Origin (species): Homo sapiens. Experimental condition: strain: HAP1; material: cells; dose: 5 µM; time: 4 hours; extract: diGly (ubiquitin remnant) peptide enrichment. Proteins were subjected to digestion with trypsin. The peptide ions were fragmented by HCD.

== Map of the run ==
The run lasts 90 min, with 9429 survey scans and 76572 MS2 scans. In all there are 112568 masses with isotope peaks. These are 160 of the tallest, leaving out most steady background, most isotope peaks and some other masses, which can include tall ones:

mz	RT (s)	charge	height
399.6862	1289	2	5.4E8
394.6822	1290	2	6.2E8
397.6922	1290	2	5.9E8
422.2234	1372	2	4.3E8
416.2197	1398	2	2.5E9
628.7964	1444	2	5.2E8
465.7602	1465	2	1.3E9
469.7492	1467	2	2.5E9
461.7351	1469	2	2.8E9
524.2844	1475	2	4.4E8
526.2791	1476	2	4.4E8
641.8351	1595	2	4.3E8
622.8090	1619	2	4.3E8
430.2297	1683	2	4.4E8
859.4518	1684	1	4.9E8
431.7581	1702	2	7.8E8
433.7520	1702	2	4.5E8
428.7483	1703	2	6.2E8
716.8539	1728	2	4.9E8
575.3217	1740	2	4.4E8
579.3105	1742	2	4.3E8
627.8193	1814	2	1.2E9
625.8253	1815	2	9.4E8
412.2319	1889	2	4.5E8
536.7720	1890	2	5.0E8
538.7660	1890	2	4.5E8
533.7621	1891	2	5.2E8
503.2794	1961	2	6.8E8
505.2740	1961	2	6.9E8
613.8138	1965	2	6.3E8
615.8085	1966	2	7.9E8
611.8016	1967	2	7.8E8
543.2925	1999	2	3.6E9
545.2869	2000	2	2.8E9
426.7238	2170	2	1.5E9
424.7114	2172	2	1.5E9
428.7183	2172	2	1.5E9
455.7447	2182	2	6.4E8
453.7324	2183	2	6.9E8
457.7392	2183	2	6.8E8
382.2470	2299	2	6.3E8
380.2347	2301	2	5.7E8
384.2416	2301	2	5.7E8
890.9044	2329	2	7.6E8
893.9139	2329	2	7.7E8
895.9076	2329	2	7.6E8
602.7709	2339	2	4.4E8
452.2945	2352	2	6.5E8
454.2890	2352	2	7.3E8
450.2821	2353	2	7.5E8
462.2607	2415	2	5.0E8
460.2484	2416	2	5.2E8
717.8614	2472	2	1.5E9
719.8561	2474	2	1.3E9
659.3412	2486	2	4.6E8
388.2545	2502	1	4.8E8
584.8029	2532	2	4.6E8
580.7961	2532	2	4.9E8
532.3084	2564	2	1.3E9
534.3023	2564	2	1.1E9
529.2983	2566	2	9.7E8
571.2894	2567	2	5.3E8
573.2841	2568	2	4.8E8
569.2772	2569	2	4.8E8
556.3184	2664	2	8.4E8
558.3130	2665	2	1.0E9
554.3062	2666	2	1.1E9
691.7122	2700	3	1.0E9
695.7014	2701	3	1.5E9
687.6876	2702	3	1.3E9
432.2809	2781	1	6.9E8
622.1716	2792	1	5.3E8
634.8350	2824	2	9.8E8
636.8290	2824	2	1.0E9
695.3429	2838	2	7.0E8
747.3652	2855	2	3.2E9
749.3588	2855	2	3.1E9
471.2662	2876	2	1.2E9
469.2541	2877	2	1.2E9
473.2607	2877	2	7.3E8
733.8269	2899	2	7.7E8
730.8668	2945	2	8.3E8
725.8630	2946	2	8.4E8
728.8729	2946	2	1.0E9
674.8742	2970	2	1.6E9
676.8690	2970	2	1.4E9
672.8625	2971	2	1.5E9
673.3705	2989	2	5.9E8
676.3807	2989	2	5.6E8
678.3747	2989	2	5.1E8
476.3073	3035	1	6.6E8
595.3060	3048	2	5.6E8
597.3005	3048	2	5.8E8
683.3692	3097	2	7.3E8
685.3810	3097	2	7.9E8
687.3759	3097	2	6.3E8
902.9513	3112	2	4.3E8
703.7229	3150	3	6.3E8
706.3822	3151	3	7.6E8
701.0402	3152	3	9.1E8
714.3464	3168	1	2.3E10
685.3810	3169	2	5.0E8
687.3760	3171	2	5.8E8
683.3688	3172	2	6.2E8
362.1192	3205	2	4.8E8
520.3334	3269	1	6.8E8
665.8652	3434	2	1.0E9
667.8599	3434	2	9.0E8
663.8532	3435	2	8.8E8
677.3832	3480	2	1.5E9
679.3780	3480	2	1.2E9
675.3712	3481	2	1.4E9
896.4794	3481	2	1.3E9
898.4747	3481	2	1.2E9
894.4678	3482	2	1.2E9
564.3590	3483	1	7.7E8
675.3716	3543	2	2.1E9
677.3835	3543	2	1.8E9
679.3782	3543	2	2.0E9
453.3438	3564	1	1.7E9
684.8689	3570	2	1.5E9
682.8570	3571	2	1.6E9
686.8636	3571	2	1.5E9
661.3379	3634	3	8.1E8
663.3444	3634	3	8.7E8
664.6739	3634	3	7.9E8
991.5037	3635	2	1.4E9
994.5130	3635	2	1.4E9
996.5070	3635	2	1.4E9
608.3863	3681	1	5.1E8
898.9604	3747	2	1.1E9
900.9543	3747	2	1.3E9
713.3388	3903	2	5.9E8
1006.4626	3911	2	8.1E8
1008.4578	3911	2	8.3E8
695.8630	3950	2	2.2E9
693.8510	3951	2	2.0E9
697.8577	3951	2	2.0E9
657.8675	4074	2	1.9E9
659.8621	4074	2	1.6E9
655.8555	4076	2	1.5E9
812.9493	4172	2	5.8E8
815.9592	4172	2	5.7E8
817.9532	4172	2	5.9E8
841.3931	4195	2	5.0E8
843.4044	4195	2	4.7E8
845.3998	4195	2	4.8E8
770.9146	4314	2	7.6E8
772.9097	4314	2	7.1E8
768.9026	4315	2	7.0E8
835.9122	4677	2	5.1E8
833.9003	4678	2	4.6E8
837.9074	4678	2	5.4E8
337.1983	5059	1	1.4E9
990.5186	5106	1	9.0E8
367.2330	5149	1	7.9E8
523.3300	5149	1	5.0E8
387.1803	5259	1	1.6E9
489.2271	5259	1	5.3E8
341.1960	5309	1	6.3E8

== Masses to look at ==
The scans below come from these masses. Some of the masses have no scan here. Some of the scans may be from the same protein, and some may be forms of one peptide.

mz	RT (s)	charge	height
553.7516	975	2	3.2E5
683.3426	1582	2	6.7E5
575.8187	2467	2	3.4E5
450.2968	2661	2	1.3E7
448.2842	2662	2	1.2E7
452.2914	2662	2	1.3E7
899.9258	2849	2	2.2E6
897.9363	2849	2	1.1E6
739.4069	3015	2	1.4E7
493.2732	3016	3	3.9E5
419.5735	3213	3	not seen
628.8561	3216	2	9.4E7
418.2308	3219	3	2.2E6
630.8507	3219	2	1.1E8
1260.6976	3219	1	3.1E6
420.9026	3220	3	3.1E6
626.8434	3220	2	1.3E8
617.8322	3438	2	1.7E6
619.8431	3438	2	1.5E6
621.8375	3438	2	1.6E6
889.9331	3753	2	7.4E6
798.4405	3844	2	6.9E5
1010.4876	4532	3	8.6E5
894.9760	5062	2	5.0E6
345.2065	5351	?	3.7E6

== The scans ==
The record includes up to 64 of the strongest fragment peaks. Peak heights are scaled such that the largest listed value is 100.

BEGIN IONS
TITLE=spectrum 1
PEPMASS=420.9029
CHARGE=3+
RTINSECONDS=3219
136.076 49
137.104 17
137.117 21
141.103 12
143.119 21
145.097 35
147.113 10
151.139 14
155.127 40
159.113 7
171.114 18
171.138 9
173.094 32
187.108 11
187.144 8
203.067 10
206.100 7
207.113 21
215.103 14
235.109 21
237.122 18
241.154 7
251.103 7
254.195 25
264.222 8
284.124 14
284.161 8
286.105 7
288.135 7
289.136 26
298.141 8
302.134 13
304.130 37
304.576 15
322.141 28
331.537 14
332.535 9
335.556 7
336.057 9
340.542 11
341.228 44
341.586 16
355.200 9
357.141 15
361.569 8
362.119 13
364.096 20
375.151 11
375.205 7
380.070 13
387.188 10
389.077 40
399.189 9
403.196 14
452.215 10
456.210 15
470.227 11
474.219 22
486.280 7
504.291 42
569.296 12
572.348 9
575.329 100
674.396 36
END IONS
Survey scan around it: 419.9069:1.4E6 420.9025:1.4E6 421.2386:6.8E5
Fragment assignments:
y5: 575.329
imm. Y: 136.076
y3: 341.228
y4: 504.291
y1: 155.127
int AYS-H2O: 304.130
y6: 674.396
a2: 145.097
b2: 173.094
int AYS: 322.141
y2: 254.195
b5: 474.219
int AV-CO: 143.119
int AY-CO: 207.113
y1-H2O: 137.117
int AY: 235.109
int AV: 171.114
b5-H2O: 456.210
int VDS-H2O: 284.124
int VD: 215.103
int VDS: 302.134
b6-H2O: 569.296
int SV: 187.108
int DS: 203.067
b4: 387.188
int SV-CO: 159.113
int YS: 251.103
y4-H2O: 486.280
Plausible peptides: {"TAVDSLVAYSVK[+8.0142]": "confident"}
Source protein: Cytoskeleton-associated protein 4 (CKAP4, Q07065)

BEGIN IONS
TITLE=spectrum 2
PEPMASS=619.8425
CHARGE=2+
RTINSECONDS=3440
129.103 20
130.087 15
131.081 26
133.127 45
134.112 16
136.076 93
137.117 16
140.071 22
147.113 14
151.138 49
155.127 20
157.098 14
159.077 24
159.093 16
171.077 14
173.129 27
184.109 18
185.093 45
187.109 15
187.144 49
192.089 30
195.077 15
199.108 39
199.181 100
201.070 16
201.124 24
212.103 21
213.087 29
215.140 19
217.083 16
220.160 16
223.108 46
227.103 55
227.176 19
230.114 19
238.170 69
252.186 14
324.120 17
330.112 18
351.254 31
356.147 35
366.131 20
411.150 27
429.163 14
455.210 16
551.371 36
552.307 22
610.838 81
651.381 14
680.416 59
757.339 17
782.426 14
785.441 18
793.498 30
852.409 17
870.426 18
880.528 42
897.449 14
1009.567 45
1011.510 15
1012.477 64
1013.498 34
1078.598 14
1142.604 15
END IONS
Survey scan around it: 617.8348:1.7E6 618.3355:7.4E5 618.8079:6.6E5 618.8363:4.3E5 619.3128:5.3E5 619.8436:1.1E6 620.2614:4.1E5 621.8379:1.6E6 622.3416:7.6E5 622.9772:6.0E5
Fragment assignments:
parent-H2O++: 610.838
y2: 238.170
y6: 680.416
y1: 151.138
y9: 1009.567
y1-H2O: 133.127
y8: 880.528
y5: 551.371
y3: 351.254
y7: 793.498
b2-NH3: 213.087
b2-H2O: 212.103
b2: 230.114
b8-H2O: 870.426
b7-H2O: 757.339
y1-NH3: 134.112
y2-H2O: 220.160
b4-NH3: 429.163
Plausible peptides: {"QTESLESLLSK[+4.0251]": "confident"}
Source protein: Cytoskeleton-associated protein 4 (CKAP4, Q07065)

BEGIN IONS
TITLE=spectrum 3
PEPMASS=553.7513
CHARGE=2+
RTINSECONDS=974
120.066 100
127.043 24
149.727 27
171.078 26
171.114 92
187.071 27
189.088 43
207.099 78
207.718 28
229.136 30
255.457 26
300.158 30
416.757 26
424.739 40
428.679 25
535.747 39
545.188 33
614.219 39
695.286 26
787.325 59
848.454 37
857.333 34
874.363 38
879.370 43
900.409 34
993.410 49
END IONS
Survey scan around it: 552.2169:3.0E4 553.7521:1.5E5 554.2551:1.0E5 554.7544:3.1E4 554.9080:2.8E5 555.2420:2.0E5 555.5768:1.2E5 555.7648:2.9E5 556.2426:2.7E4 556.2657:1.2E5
Fragment assignments:
y1: 120.066
b2: 171.114
y2: 207.099
y8: 993.410
y2-H2O: 189.088
b7: 900.409
b3: 300.158
int GE: 187.071
Plausible peptides: {"IGEDNEK[+114.0429]ST": "confident"}
Source protein: Phosphatidylcholine:ceramide cholinephosphotransferase 2 (SGMS2, Q8NHU3)

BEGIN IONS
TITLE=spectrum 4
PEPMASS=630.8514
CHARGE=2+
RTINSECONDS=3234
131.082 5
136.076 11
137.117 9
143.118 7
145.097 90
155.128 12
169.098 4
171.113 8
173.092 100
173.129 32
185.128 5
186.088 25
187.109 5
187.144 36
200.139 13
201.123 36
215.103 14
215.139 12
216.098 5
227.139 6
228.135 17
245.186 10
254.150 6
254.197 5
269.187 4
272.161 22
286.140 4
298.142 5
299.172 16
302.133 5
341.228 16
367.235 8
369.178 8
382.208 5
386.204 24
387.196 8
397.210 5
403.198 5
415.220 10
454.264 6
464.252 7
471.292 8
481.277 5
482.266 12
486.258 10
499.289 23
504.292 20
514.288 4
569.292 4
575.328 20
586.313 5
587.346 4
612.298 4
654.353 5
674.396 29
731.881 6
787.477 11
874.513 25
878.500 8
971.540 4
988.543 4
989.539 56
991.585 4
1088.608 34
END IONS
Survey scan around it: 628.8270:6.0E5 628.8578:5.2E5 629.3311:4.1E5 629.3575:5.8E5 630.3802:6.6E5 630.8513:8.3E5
Same neutral mass as scan 1, at another charge and at about the same time. The peaks in common include scan 1's b2, y1, y2, y3, y4, y5 and y6.
Fragment assignments:
b2: 173.092
a2: 145.097
y9: 989.539
int SL: 201.123
y10: 1088.608
int SL-CO: 173.129
y6: 674.396
y8: 874.513
b3: 272.161
y4: 504.292
y5: 575.328
y3: 341.228
int VD: 215.103
y1: 155.128
y7: 787.477
imm. Y: 136.076
int VDSL: 415.220
y1-H2O: 137.117
b4-H2O: 369.178
int AV: 171.113
int AV-CO: 143.118
b3-H2O: 254.150
y2: 254.197
int VDS: 302.133
int SV: 187.109
int AVD: 286.140
int SV-H2O: 169.098
b6-H2O: 569.292
Plausible peptides: {"TAVDSLVAYSVK[+8.0142]": "confident"}
Source protein: Cytoskeleton-associated protein 4 (CKAP4, Q07065)

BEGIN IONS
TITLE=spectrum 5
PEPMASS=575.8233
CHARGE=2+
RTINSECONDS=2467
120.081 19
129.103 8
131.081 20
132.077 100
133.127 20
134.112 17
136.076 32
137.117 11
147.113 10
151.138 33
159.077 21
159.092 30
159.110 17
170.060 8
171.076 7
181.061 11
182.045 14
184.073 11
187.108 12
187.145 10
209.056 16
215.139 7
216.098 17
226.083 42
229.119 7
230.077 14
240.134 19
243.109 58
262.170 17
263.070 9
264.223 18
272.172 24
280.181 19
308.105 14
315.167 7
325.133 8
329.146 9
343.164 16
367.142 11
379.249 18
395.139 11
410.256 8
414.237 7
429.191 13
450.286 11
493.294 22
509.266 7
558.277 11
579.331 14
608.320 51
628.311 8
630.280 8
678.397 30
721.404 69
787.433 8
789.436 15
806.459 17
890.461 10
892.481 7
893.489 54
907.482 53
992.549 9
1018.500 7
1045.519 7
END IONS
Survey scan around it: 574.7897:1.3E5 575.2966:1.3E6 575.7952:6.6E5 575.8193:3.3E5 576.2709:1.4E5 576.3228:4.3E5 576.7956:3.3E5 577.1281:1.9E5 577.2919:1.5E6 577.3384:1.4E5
Fragment assignments:
y8: 893.489
y1: 151.138
y6: 678.397
b2: 159.077
a2: 131.081
y1-H2O: 133.127
b3-H2O: 240.134
y3: 379.249
y2: 264.223
y7: 806.459
y1-NH3: 134.112
y7-NH3: 789.436
y5: 579.331
y4: 450.286
y9: 992.549
int VSQ: 315.167
int VSQV: 414.237
Plausible peptides: {"ASVSQVEADLK[+4.0251]": "probable"}
Source protein: Cytoskeleton-associated protein 4 (CKAP4, Q07065)

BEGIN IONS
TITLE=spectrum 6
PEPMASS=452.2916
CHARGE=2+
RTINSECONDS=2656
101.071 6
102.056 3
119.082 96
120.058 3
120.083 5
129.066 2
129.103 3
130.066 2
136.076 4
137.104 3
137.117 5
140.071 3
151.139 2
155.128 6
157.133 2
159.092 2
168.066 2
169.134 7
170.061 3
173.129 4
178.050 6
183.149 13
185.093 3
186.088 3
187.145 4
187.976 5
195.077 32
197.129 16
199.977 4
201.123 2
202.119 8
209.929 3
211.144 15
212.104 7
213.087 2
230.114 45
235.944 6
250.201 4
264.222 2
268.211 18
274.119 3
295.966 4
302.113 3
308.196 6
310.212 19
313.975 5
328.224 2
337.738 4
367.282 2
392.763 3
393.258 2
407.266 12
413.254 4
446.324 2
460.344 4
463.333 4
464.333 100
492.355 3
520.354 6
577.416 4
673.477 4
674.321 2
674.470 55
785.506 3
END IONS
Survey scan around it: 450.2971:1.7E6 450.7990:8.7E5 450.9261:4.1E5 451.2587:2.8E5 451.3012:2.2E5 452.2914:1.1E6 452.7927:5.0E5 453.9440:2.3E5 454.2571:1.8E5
Fragment assignments:
y4: 464.333
y6: 674.470
b2: 230.114
int IPV: 310.212
y2: 268.211
int PV: 197.129
int PI: 211.144
int PI-CO: 183.149
int PIPV: 407.266
a2: 202.119
b2-H2O: 212.104
int PV-CO: 169.134
imm. Q: 101.071
int PIPVL: 520.354
int PIP: 308.196
y1: 155.128
y1-H2O: 137.117
y6++: 337.738
y2-H2O: 250.201
y5: 577.416
y7-NH3: 785.506
b2-NH3: 213.087
y3: 367.282
y4-H2O: 446.324
y7-NH3++: 393.258
Plausible peptides: {"TQPIPVLK[+8.0142]": "confident"}
Source protein: Lysine-specific demethylase 9 (RSBN1, Q5VWQ0)

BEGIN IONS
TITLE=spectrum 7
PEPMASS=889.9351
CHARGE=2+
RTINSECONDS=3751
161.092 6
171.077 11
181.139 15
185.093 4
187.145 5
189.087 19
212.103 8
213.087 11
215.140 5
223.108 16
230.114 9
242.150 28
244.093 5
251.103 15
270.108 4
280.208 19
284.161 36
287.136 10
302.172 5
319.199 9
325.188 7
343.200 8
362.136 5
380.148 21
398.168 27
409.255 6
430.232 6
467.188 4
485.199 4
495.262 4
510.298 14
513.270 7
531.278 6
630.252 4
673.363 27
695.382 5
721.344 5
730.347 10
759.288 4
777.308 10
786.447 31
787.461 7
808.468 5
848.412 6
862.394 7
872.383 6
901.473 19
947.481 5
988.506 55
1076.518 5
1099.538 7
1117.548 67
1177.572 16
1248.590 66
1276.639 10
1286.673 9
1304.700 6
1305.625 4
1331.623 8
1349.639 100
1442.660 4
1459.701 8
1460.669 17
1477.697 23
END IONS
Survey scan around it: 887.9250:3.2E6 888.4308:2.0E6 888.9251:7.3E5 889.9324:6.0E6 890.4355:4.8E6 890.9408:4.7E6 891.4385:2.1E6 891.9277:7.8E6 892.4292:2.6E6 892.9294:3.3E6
Fragment assignments:
y11: 1349.639
y9: 1117.548
y10: 1248.590
y8: 988.506
b3-H2O: 284.161
y6: 786.447
int LQ: 242.150
y5: 673.363
y12: 1477.697
y2: 280.208
b2: 189.087
y7: 901.473
y12-NH3: 1460.669
y1: 181.139
y4: 510.298
b2-H2O: 171.077
y12-H2O++: 730.347
int QT: 230.114
y11-H2O: 1331.623
int TLQ: 343.200
int QT-H2O: 212.103
y9-H2O: 1099.538
int TLQ-H2O: 325.188
b5-H2O: 513.270
b5: 531.278
b4: 430.232
a2: 161.092
y3: 409.255
int TL: 215.140
b3: 302.172
int TL-CO: 187.145
int TME: 362.136
Plausible peptides: {"STLQTMESDIYTEVR[+6.0201]": "confident"}
Source protein: Cytoskeleton-associated protein 4 (CKAP4, Q07065)

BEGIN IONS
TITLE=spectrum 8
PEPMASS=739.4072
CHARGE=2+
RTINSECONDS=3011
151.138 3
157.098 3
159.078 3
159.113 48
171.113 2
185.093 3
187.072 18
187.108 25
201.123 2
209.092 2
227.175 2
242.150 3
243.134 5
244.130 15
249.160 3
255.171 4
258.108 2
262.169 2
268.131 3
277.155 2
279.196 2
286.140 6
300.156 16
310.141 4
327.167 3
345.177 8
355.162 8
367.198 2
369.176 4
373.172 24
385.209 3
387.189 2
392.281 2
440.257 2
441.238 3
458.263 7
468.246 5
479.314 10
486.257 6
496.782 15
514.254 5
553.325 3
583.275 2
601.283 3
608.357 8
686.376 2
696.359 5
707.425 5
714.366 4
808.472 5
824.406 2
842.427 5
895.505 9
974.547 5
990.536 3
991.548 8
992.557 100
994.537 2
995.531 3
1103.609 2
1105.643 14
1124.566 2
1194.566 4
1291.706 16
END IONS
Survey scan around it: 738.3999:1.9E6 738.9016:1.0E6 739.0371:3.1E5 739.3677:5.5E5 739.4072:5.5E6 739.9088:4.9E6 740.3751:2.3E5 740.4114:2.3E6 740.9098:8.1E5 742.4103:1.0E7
Fragment assignments:
y9: 992.557
a2: 159.113
b2: 187.108
b4: 373.172
int GE: 187.072
int GEL: 300.156
y12: 1291.706
y9++: 496.782
b3: 244.130
y10: 1105.643
y4: 479.314
y8: 895.505
y5: 608.357
b4-H2O: 355.162
a4: 345.177
a5: 458.263
int VGE: 286.140
b5: 486.257
b5-H2O: 468.246
y9-H2O: 974.547
y7: 808.472
int PSTVE: 514.254
int EL: 243.134
y6: 707.425
y10++: 553.325
int LQ: 242.150
int PSTV: 385.209
y1: 151.138
int VG: 157.098
int PSTVES: 601.283
int PS: 185.093
int GE-CO: 159.078
int VGE-H2O: 268.131
y3: 392.281
int TV: 201.123
y2: 279.196
y2-NH3: 262.169
Plausible peptides: {"SVGELPSTVESLQK[+4.0251]": "confident"}
Source protein: Cytoskeleton-associated protein 4 (CKAP4, Q07065)

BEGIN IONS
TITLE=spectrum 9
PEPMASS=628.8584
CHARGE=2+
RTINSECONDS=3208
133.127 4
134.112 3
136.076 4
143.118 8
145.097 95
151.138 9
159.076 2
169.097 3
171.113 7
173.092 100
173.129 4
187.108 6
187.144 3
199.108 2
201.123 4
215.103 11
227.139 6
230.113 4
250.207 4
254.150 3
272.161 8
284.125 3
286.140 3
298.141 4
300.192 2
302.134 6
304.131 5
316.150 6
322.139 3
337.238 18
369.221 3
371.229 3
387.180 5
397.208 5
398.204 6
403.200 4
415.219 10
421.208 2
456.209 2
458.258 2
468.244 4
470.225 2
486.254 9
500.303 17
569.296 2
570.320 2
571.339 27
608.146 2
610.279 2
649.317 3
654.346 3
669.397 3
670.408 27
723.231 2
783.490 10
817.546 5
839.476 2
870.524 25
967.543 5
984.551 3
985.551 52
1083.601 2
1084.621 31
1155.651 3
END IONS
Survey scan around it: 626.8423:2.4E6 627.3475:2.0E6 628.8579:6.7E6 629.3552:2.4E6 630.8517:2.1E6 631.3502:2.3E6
Against scan 1, this peptide measures about 3.98 Da lighter. Shared peaks include scan 1's b2. Moved by the same mass: scan 1's y1 to 151.138, y2 to 250.207, y3 to 337.238, y4 to 500.303, y5 to 571.339.
Fragment assignments:
b2: 173.092
a2: 145.097
y9: 985.551
y10: 1084.621
y6: 670.408
y5: 571.339
y8: 870.524
y3: 337.238
y4: 500.303
int VD: 215.103
y7: 783.490
int VDSL: 415.219
y1: 151.138
int AV-CO: 143.118
b3: 272.161
int AV: 171.113
int SV: 187.108
int DSL: 316.150
int VDS: 302.134
y9-H2O: 967.543
int AYS-H2O: 304.131
imm. Y: 136.076
int DSL-H2O: 298.141
y2: 250.207
y1-H2O: 133.127
int SL: 201.123
int SL-CO: 173.129
int VDS-H2O: 284.125
int AYS: 322.139
int SLVA: 371.229
y1-NH3: 134.112
y11: 1155.651
int SV-H2O: 169.097
int AVD: 286.140
b3-H2O: 254.150
b6-H2O: 569.296
int SLV: 300.192
int VAYS: 421.208
b5-H2O: 456.209
Plausible peptides: {"TAVDSLVAYSVK[+4.0251]": "confident"}
Source protein: Cytoskeleton-associated protein 4 (CKAP4, Q07065)

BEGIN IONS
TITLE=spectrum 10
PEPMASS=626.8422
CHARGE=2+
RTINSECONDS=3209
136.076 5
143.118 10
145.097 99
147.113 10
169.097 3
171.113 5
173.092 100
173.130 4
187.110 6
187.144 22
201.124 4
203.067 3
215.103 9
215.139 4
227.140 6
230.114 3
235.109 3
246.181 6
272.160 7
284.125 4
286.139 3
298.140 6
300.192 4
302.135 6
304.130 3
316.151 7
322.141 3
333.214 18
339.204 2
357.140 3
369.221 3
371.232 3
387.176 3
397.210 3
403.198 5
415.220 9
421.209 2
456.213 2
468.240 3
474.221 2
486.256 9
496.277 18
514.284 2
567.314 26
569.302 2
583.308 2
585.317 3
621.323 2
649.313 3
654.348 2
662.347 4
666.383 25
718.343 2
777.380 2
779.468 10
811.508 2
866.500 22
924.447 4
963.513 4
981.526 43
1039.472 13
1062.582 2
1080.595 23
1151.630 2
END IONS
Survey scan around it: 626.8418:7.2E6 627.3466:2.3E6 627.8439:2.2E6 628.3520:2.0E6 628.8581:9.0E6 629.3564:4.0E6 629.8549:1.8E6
Against scan 9, this peptide measures about 4.03 Da lighter. Shared peaks include scan 9's b2 and b3. Moved by the same mass: that scan's y2 to 246.181, y3 to 333.214, y4 to 496.277, y5 to 567.314, y6 to 666.383.
Fragment assignments:
b2: 173.092
a2: 145.097
y9: 981.526
y5: 567.314
y6: 666.383
y10: 1080.595
y8: 866.500
y3: 333.214
y4: 496.277
y7: 779.468
int AV-CO: 143.118
y1: 147.113
int VD: 215.103
int VDSL: 415.220
int DSL: 316.151
b3: 272.160
y2: 246.181
int DSL-H2O: 298.140
int SV: 187.110
int VDS: 302.135
imm. Y: 136.076
int AV: 171.113
int SL: 201.124
y9-H2O: 963.513
int SLV: 300.192
int SL-CO: 173.130
int VDS-H2O: 284.125
int SV-H2O: 169.097
int AYS-H2O: 304.130
int AVD: 286.139
int DS: 203.067
int AYS: 322.141
int SLVA: 371.232
int AY: 235.109
y10-H2O: 1062.582
int VAYS: 421.209
y11: 1151.630
b5-H2O: 456.213
b5: 474.221
Plausible peptides: {"TAVDSLVAYSVK": "confident"}
Source protein: Cytoskeleton-associated protein 4 (CKAP4, Q07065)

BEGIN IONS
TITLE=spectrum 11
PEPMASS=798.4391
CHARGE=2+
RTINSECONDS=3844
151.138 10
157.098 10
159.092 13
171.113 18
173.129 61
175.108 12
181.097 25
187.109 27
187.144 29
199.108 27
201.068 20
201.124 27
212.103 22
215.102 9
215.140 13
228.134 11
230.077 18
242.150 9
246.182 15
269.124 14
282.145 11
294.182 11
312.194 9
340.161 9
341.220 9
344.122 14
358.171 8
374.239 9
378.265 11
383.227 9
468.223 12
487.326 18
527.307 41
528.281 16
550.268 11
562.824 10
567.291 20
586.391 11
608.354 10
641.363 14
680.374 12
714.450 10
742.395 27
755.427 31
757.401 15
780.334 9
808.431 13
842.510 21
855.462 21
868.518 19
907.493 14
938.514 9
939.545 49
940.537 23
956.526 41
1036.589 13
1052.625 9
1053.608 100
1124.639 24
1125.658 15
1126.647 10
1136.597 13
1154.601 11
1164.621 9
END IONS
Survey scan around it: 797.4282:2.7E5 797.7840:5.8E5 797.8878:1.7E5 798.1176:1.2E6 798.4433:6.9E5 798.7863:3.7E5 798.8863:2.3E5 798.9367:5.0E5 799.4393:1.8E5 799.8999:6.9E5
Fragment assignments:
a2: 173.129
y8: 939.545
y6: 755.427
b2: 201.124
y7: 868.518
int NDN: 344.122
y11++: 641.363
y3: 378.265
y1: 151.138
y5: 608.354
y9: 1052.625
Plausible peptides: {"SINDNIAIFTEVQK[+4.0251]": "probable"}
Source protein: Cytoskeleton-associated protein 4 (CKAP4, Q07065)

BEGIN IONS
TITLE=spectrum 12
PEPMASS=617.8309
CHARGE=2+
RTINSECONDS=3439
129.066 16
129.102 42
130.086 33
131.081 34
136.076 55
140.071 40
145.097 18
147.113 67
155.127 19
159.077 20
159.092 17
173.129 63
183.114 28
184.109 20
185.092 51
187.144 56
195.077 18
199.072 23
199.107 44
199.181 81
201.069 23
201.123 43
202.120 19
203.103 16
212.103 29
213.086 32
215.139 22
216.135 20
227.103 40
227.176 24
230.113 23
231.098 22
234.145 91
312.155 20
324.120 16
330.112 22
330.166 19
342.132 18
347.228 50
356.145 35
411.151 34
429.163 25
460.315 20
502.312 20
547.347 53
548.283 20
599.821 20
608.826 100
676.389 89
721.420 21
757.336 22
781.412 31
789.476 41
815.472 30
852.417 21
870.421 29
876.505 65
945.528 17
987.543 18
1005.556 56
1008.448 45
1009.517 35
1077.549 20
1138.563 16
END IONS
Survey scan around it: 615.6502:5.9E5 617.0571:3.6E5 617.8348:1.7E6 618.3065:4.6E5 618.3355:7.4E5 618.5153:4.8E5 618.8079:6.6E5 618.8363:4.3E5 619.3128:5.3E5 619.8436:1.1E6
Relative to scan 2, the neutral mass is about 4.02 Da lighter. The peaks in common include scan 2's b2. Shifted by that mass: scan 2's y1 to 147.113, y2 to 234.145, y3 to 347.228, y5 to 547.347, y6 to 676.389.
Fragment assignments:
parent-H2O++: 608.826
y2: 234.145
y6: 676.389
int LL-CO: 199.181
y1: 147.113
y8: 876.505
int SL-CO: 173.129
y9: 1005.556
y5: 547.347
y3: 347.228
int SL: 201.123
y1-H2O: 129.102
y7: 789.476
y1-NH3: 130.086
b2-NH3: 213.086
b8-H2O: 870.421
b2-H2O: 212.103
int SL-H2O: 183.114
b4-NH3: 429.163
int LL: 227.176
b2: 230.113
int TE: 231.098
b7-H2O: 757.336
y4: 460.315
y2-H2O: 216.135
int ESL-H2O: 312.155
int ESL: 330.166
a2: 202.120
y9-H2O: 987.543
b3-NH3: 342.132
int TE-CO: 203.103
Plausible peptides: {"QTESLESLLSK": "confident"}
Source protein: Cytoskeleton-associated protein 4 (CKAP4, Q07065)

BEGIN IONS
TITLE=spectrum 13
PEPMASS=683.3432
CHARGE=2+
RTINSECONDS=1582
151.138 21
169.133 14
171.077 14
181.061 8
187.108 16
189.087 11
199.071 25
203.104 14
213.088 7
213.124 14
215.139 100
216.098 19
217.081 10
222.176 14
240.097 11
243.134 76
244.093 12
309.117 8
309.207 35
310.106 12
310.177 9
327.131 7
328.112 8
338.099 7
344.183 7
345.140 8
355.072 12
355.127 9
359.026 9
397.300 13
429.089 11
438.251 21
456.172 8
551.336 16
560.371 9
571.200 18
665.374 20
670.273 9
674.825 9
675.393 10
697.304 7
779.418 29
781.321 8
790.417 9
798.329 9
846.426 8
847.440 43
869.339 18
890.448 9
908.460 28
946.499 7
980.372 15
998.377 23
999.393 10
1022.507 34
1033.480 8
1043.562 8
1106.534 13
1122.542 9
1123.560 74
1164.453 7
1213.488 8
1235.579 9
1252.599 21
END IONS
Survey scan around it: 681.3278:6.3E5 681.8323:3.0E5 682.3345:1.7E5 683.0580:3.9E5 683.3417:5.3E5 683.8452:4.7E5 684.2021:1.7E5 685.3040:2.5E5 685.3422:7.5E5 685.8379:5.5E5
Fragment assignments:
a2: 215.139
b2: 243.134
y10: 1123.560
y3: 309.207
y9: 1022.507
y7: 779.418
y8: 908.460
int ES-H2O: 199.071
y1: 151.138
y4: 438.251
y11: 1252.599
y6: 665.374
int TN: 216.098
y5: 551.336
y2: 222.176
y10-NH3: 1106.534
int NE: 244.093
int ES-CO: 189.087
int ES: 217.081
b7-NH3: 798.329
parent-NH3++: 674.825
y8-H2O: 890.448
y11-NH3: 1235.579
int ETN: 345.140
int ETN-H2O: 327.131
b3: 344.183
Plausible peptides: {"IETNENNLESAK[+4.0251]": "confident"}
Source protein: Cytoskeleton-associated protein 4 (CKAP4, Q07065)

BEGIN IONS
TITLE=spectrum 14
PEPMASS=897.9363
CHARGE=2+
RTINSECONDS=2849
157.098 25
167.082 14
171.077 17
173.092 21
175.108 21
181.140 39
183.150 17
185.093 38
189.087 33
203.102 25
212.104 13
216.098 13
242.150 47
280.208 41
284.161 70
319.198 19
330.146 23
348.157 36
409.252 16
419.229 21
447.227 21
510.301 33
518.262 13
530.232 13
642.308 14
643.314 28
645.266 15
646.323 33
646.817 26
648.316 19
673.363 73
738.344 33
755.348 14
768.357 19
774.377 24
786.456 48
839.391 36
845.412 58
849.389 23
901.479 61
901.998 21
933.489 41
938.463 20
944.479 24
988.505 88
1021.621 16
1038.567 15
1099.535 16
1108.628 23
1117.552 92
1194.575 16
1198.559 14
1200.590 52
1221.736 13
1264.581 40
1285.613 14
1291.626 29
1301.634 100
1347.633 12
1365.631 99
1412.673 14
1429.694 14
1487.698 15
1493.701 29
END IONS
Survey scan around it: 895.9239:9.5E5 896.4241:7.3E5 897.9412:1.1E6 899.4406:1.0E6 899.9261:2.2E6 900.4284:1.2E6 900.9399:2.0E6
Against scan 7, this peptide measures about 16.00 Da heavier. Recurring here: that scan's y2, y3, y4, y5, y6, y7, y8 and y9. Shifted by that mass: that scan's y10 to 1264.581, y11 to 1365.631, y12 to 1493.701.
Fragment assignments:
y11-CH4SO: 1301.634
y11: 1365.631
y9: 1117.552
y8: 988.505
y5: 673.363
b3-H2O: 284.161
y7: 901.479
y14-H2O++: 845.412
y10-CH4SO: 1200.590
y6: 786.456
int LQ: 242.150
y2: 280.208
y10: 1264.581
y1: 181.140
b2: 189.087
y12-H2O++: 738.344
y4: 510.301
y12: 1493.701
b2-H2O: 171.077
y3: 409.252
y9-H2O: 1099.535
y12-CH4SO: 1429.694
y11-H2O: 1347.633
Plausible peptides: {"STLQTM[+15.9949]ESDIYTEVR[+6.0201]": "confident"}
Source protein: Cytoskeleton-associated protein 4 (CKAP4, Q07065)

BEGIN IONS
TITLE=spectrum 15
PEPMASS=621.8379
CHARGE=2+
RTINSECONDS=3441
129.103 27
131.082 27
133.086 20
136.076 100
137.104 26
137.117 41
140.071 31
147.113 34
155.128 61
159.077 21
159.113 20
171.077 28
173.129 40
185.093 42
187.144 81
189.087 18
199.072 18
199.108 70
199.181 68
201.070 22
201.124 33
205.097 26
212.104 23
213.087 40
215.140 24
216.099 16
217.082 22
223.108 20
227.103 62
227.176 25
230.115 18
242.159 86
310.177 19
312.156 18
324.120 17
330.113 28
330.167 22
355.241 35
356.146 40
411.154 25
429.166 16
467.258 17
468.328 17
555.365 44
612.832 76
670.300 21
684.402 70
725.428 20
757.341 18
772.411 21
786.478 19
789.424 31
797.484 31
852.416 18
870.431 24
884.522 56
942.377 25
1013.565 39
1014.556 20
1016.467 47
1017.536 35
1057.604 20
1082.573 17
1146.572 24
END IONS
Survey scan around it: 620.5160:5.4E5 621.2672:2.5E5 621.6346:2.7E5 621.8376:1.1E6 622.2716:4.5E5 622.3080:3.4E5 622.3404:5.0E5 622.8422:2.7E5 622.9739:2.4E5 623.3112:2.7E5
Compared with scan 12, this peptide measures about 8.01 Da heavier. The peaks in common include that scan's b2. Shifted by that mass: scan 12's y1 to 155.128, y2 to 242.159, y3 to 355.241, y4 to 468.328, y5 to 555.365.
Fragment assignments:
y2: 242.159
parent-H2O++: 612.832
y6: 684.402
y1: 155.128
y8: 884.522
y5: 555.365
y1-H2O: 137.117
b2-NH3: 213.087
y9: 1013.565
y3: 355.241
y7: 797.484
b8-H2O: 870.431
b2-H2O: 212.104
int ESL: 330.167
b6-H2O: 670.300
int ESL-H2O: 312.156
b7-H2O: 757.341
b2: 230.115
y4: 468.328
b4-NH3: 429.166
Plausible peptides: {"QTESLESLLSK[+8.0142]": "confident"}
Source protein: Cytoskeleton-associated protein 4 (CKAP4, Q07065)

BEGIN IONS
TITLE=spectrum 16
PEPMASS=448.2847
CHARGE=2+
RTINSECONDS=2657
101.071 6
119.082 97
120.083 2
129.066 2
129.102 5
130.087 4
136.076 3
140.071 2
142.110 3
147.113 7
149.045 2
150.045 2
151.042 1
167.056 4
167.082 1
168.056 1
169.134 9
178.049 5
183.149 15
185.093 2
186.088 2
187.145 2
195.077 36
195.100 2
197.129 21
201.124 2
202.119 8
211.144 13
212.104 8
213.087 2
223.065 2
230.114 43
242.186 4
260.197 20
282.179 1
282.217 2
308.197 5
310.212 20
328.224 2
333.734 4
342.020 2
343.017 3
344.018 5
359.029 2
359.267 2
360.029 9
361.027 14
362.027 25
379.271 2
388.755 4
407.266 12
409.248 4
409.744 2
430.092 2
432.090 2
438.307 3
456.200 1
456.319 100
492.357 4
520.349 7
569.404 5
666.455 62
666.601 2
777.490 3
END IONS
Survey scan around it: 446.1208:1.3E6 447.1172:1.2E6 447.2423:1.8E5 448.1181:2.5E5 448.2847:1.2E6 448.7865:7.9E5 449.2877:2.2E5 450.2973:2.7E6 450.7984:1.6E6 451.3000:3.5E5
Compared with scan 6, this peptide measures about 8.01 Da lighter. Shared peaks include scan 6's b2. Moved by the same mass: that scan's y1 to 147.113, y2 to 260.197, y3 to 359.267, y4 to 456.319, y5 to 569.404.
Fragment assignments:
y4: 456.319
y6: 666.455
b2: 230.114
int PV: 197.129
int IPV: 310.212
y2: 260.197
int PI-CO: 183.149
int PI: 211.144
int PIPV: 407.266
int PV-CO: 169.134
b2-H2O: 212.104
a2: 202.119
y1: 147.113
int PIPVL: 520.349
imm. Q: 101.071
y1-H2O: 129.102
y5: 569.404
int PIP: 308.197
y6++: 333.734
y2-H2O: 242.186
y1-NH3: 130.087
y7-NH3: 777.490
y4-H2O: 438.307
b2-NH3: 213.087
y3: 359.267
Plausible peptides: {"TQPIPVLK": "confident"}
Source protein: Lysine-specific demethylase 9 (RSBN1, Q5VWQ0)

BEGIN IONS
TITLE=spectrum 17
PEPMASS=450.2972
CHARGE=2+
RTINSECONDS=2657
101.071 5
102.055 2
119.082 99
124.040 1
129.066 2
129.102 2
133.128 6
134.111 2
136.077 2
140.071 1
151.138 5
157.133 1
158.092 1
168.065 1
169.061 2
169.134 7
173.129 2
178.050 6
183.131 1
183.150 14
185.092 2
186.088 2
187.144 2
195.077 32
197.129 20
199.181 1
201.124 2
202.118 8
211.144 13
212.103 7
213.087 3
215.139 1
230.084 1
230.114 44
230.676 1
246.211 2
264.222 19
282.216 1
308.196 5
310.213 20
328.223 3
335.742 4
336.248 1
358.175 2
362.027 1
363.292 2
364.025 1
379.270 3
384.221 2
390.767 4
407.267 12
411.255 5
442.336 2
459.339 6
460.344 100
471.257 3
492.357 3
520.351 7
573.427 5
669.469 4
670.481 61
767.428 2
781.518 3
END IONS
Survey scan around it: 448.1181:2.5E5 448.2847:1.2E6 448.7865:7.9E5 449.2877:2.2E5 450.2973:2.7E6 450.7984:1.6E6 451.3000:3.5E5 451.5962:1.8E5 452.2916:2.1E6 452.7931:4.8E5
Relative to scan 16, this peptide measures about 4.02 Da heavier. Recurring here: scan 16's b2. Moved by the same mass: scan 16's y1 to 151.138, y2 to 264.222, y3 to 363.292, y4 to 460.344, y5 to 573.427.
Fragment assignments:
y4: 460.344
y6: 670.481
b2: 230.114
int IPV: 310.213
int PV: 197.129
y2: 264.222
int PI-CO: 183.150
int PI: 211.144
int PIPV: 407.267
a2: 202.118
int PV-CO: 169.134
b2-H2O: 212.103
int PIPVL: 520.351
y1-H2O: 133.128
imm. Q: 101.071
y5: 573.427
y1: 151.138
int PIP: 308.196
y6++: 335.742
b2-NH3: 213.087
y7-NH3: 781.518
y2-H2O: 246.211
y1-NH3: 134.111
y3: 363.292
y4-H2O: 442.336
y4++: 230.676
Plausible peptides: {"TQPIPVLK[+4.0251]": "confident"}
Source protein: Lysine-specific demethylase 9 (RSBN1, Q5VWQ0)

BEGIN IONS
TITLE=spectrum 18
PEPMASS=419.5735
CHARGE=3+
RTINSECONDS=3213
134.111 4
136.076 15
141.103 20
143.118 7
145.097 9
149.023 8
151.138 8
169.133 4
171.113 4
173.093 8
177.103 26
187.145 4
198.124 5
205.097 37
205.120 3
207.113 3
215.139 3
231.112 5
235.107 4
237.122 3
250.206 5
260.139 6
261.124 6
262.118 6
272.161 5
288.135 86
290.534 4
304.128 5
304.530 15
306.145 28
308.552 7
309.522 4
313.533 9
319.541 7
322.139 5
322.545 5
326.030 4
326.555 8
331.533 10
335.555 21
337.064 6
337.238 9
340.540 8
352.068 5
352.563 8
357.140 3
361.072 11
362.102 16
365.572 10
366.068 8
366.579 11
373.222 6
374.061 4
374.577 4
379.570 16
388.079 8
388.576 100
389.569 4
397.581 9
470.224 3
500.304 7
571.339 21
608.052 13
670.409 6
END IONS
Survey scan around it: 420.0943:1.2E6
The same neutral mass as scan 9, in a different charge state and at about the same time. The peaks in common include scan 9's b2, b3, y1, y2, y3, y4, y5 and y6.
Fragment assignments:
y5: 571.339
imm. Y: 136.076
y3: 337.238
a2: 145.097
y1: 151.138
b2: 173.093
y4: 500.304
y6: 670.409
b3: 272.161
y2: 250.206
y1-NH3: 134.111
Plausible peptides: {"TAVDSLVAYSVK[+4.0251]": "probable"}
Source protein: Cytoskeleton-associated protein 4 (CKAP4, Q07065)

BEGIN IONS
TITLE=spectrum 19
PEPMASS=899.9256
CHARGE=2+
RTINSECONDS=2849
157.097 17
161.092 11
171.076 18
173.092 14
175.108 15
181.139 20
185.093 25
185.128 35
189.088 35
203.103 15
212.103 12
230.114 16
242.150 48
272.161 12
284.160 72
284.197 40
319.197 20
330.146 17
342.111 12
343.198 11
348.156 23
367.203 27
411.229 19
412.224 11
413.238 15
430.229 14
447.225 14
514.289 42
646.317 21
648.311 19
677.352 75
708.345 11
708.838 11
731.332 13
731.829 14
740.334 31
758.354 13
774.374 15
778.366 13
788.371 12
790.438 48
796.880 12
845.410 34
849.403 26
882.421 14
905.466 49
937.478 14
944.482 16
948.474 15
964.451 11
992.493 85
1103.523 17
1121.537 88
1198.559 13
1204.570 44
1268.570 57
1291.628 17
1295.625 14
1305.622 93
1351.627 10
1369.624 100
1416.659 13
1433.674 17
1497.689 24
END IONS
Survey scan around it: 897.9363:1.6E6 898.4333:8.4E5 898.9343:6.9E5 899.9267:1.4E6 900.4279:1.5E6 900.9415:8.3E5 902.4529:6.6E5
Relative to scan 14, this peptide measures about 3.98 Da heavier. The peaks in common include scan 14's b2. Moved by the same mass: that scan's y3 to 413.238, y4 to 514.289, y5 to 677.352, y6 to 790.438, y7 to 905.466.
Fragment assignments:
y11: 1369.624
y11-CH4SO: 1305.622
y9: 1121.537
y8: 992.493
y5: 677.352
b3-H2O: 284.160
y10: 1268.570
y7: 905.466
int LQ: 242.150
y6: 790.438
y10-CH4SO: 1204.570
y4: 514.289
y2: 284.197
b2: 189.088
y1: 185.128
y12-H2O++: 740.334
y12: 1497.689
b2-H2O: 171.076
y12-CH4SO: 1433.674
y9-H2O: 1103.523
int QT: 230.114
y3: 413.238
b4: 430.229
y13-H2O++: 796.880
int QT-H2O: 212.103
b4-H2O: 412.224
int TLQ: 343.198
a2: 161.092
y11-H2O: 1351.627
Plausible peptides: {"STLQTM[+15.9949]ESDIYTEVR[+10.0083]": "confident"}
Source protein: Cytoskeleton-associated protein 4 (CKAP4, Q07065)

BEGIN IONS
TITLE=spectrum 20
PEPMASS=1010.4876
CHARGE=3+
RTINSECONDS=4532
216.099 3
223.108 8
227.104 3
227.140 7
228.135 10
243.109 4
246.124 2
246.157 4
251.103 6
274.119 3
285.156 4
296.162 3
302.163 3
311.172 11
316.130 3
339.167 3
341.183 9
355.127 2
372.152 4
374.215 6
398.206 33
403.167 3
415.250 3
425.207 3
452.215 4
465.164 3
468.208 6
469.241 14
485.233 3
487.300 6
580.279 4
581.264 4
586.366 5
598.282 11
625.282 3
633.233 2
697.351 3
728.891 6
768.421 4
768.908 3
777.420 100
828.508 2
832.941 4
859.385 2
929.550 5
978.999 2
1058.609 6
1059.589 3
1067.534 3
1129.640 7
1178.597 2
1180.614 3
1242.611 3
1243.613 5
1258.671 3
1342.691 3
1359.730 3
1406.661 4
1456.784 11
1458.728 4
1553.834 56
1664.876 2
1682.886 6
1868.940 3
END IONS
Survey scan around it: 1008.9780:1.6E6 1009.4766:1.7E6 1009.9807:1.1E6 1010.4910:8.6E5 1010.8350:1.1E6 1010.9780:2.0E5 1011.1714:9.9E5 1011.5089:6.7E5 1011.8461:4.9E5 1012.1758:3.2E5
Fragment assignments:
y13++: 777.420
y13: 1553.834
b4: 398.206
b5: 469.241
b6: 598.282
y12: 1456.784
int LN: 228.135
b3: 341.183
b2: 227.140
y9: 1129.640
y4: 487.300
y8: 1058.609
y14: 1682.886
y3: 374.215
y12++: 728.891
y7: 929.550
y5: 586.366
b5-NH3: 452.215
y2: 246.157
int LNG: 285.156
int NGAE: 372.152
y13-H2O++: 768.421
b6-H2O: 580.279
y14-H2O++: 832.941
b6-NH3: 581.264
y25++: 1458.728
int NGA: 243.109
int EP: 227.104
y10: 1258.671
y13-NH3++: 768.908
int SW: 274.119
int EPPT: 425.207
y15: 1868.940
int DDFS: 465.164
y11: 1359.730
int WE: 316.130
b7: 697.351
y11-NH3: 1342.691
int PPT: 296.162
int PPTEAE: 625.282
y14-H2O: 1664.876
int SW-CO: 246.124
y6: 828.508
Plausible peptides: {"[+42.0106]-ALNGAEVDDFSWEPPTEAETK[+114.0429]VLQAR": "confident"}
Source protein: Protein ZNRD2 (ZNRD2, O60232)

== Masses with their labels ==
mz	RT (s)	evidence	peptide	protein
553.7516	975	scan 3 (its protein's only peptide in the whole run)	IGEDNEK[+114.0429]ST	SGMS2 (rests on one peptide)
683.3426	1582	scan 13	IETNENNLESAK[+4.0251]	CKAP4
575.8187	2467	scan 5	ASVSQVEADLK[+4.0251]	CKAP4
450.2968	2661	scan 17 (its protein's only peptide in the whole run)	TQPIPVLK[+4.0251]	RSBN1 (rests on one peptide)
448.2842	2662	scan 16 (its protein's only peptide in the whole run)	TQPIPVLK	RSBN1 (rests on one peptide)
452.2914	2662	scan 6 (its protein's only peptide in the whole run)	TQPIPVLK[+8.0142]	RSBN1 (rests on one peptide)
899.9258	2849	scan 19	STLQTM[+15.9949]ESDIYTEVR[+10.0083]	CKAP4
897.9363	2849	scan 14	STLQTM[+15.9949]ESDIYTEVR[+6.0201]	CKAP4
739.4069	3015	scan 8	SVGELPSTVESLQK[+4.0251]	CKAP4
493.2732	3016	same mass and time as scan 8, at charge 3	SVGELPSTVESLQK[+4.0251]	CKAP4
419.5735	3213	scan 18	TAVDSLVAYSVK[+4.0251]	CKAP4
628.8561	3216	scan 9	TAVDSLVAYSVK[+4.0251]	CKAP4
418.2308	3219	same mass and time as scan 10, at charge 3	TAVDSLVAYSVK	CKAP4
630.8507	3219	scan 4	TAVDSLVAYSVK[+8.0142]	CKAP4
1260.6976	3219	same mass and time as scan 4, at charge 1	TAVDSLVAYSVK[+8.0142]	CKAP4
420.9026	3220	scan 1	TAVDSLVAYSVK[+8.0142]	CKAP4
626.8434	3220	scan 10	TAVDSLVAYSVK	CKAP4
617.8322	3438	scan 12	QTESLESLLSK	CKAP4
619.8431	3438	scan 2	QTESLESLLSK[+4.0251]	CKAP4
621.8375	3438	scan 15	QTESLESLLSK[+8.0142]	CKAP4
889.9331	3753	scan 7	STLQTMESDIYTEVR[+6.0201]	CKAP4
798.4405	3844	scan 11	SINDNIAIFTEVQK[+4.0251]	CKAP4
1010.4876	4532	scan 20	[+42.0106]-ALNGAEVDDFSWEPPTEAETK[+114.0429]VLQAR	ZNRD2
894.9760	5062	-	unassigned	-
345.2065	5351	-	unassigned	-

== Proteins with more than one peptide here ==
- Scans 1, 2, 4, 5, 7, 8, 9, 10, 11, 12, 13, 14, 15, 18 and 19: 7 peptides of Cytoskeleton-associated protein 4 (CKAP4, Q07065). These scans cover residues 247-260, 312-326, 430-440, 492-505, 541-551 and 555-578 of its 602 residues.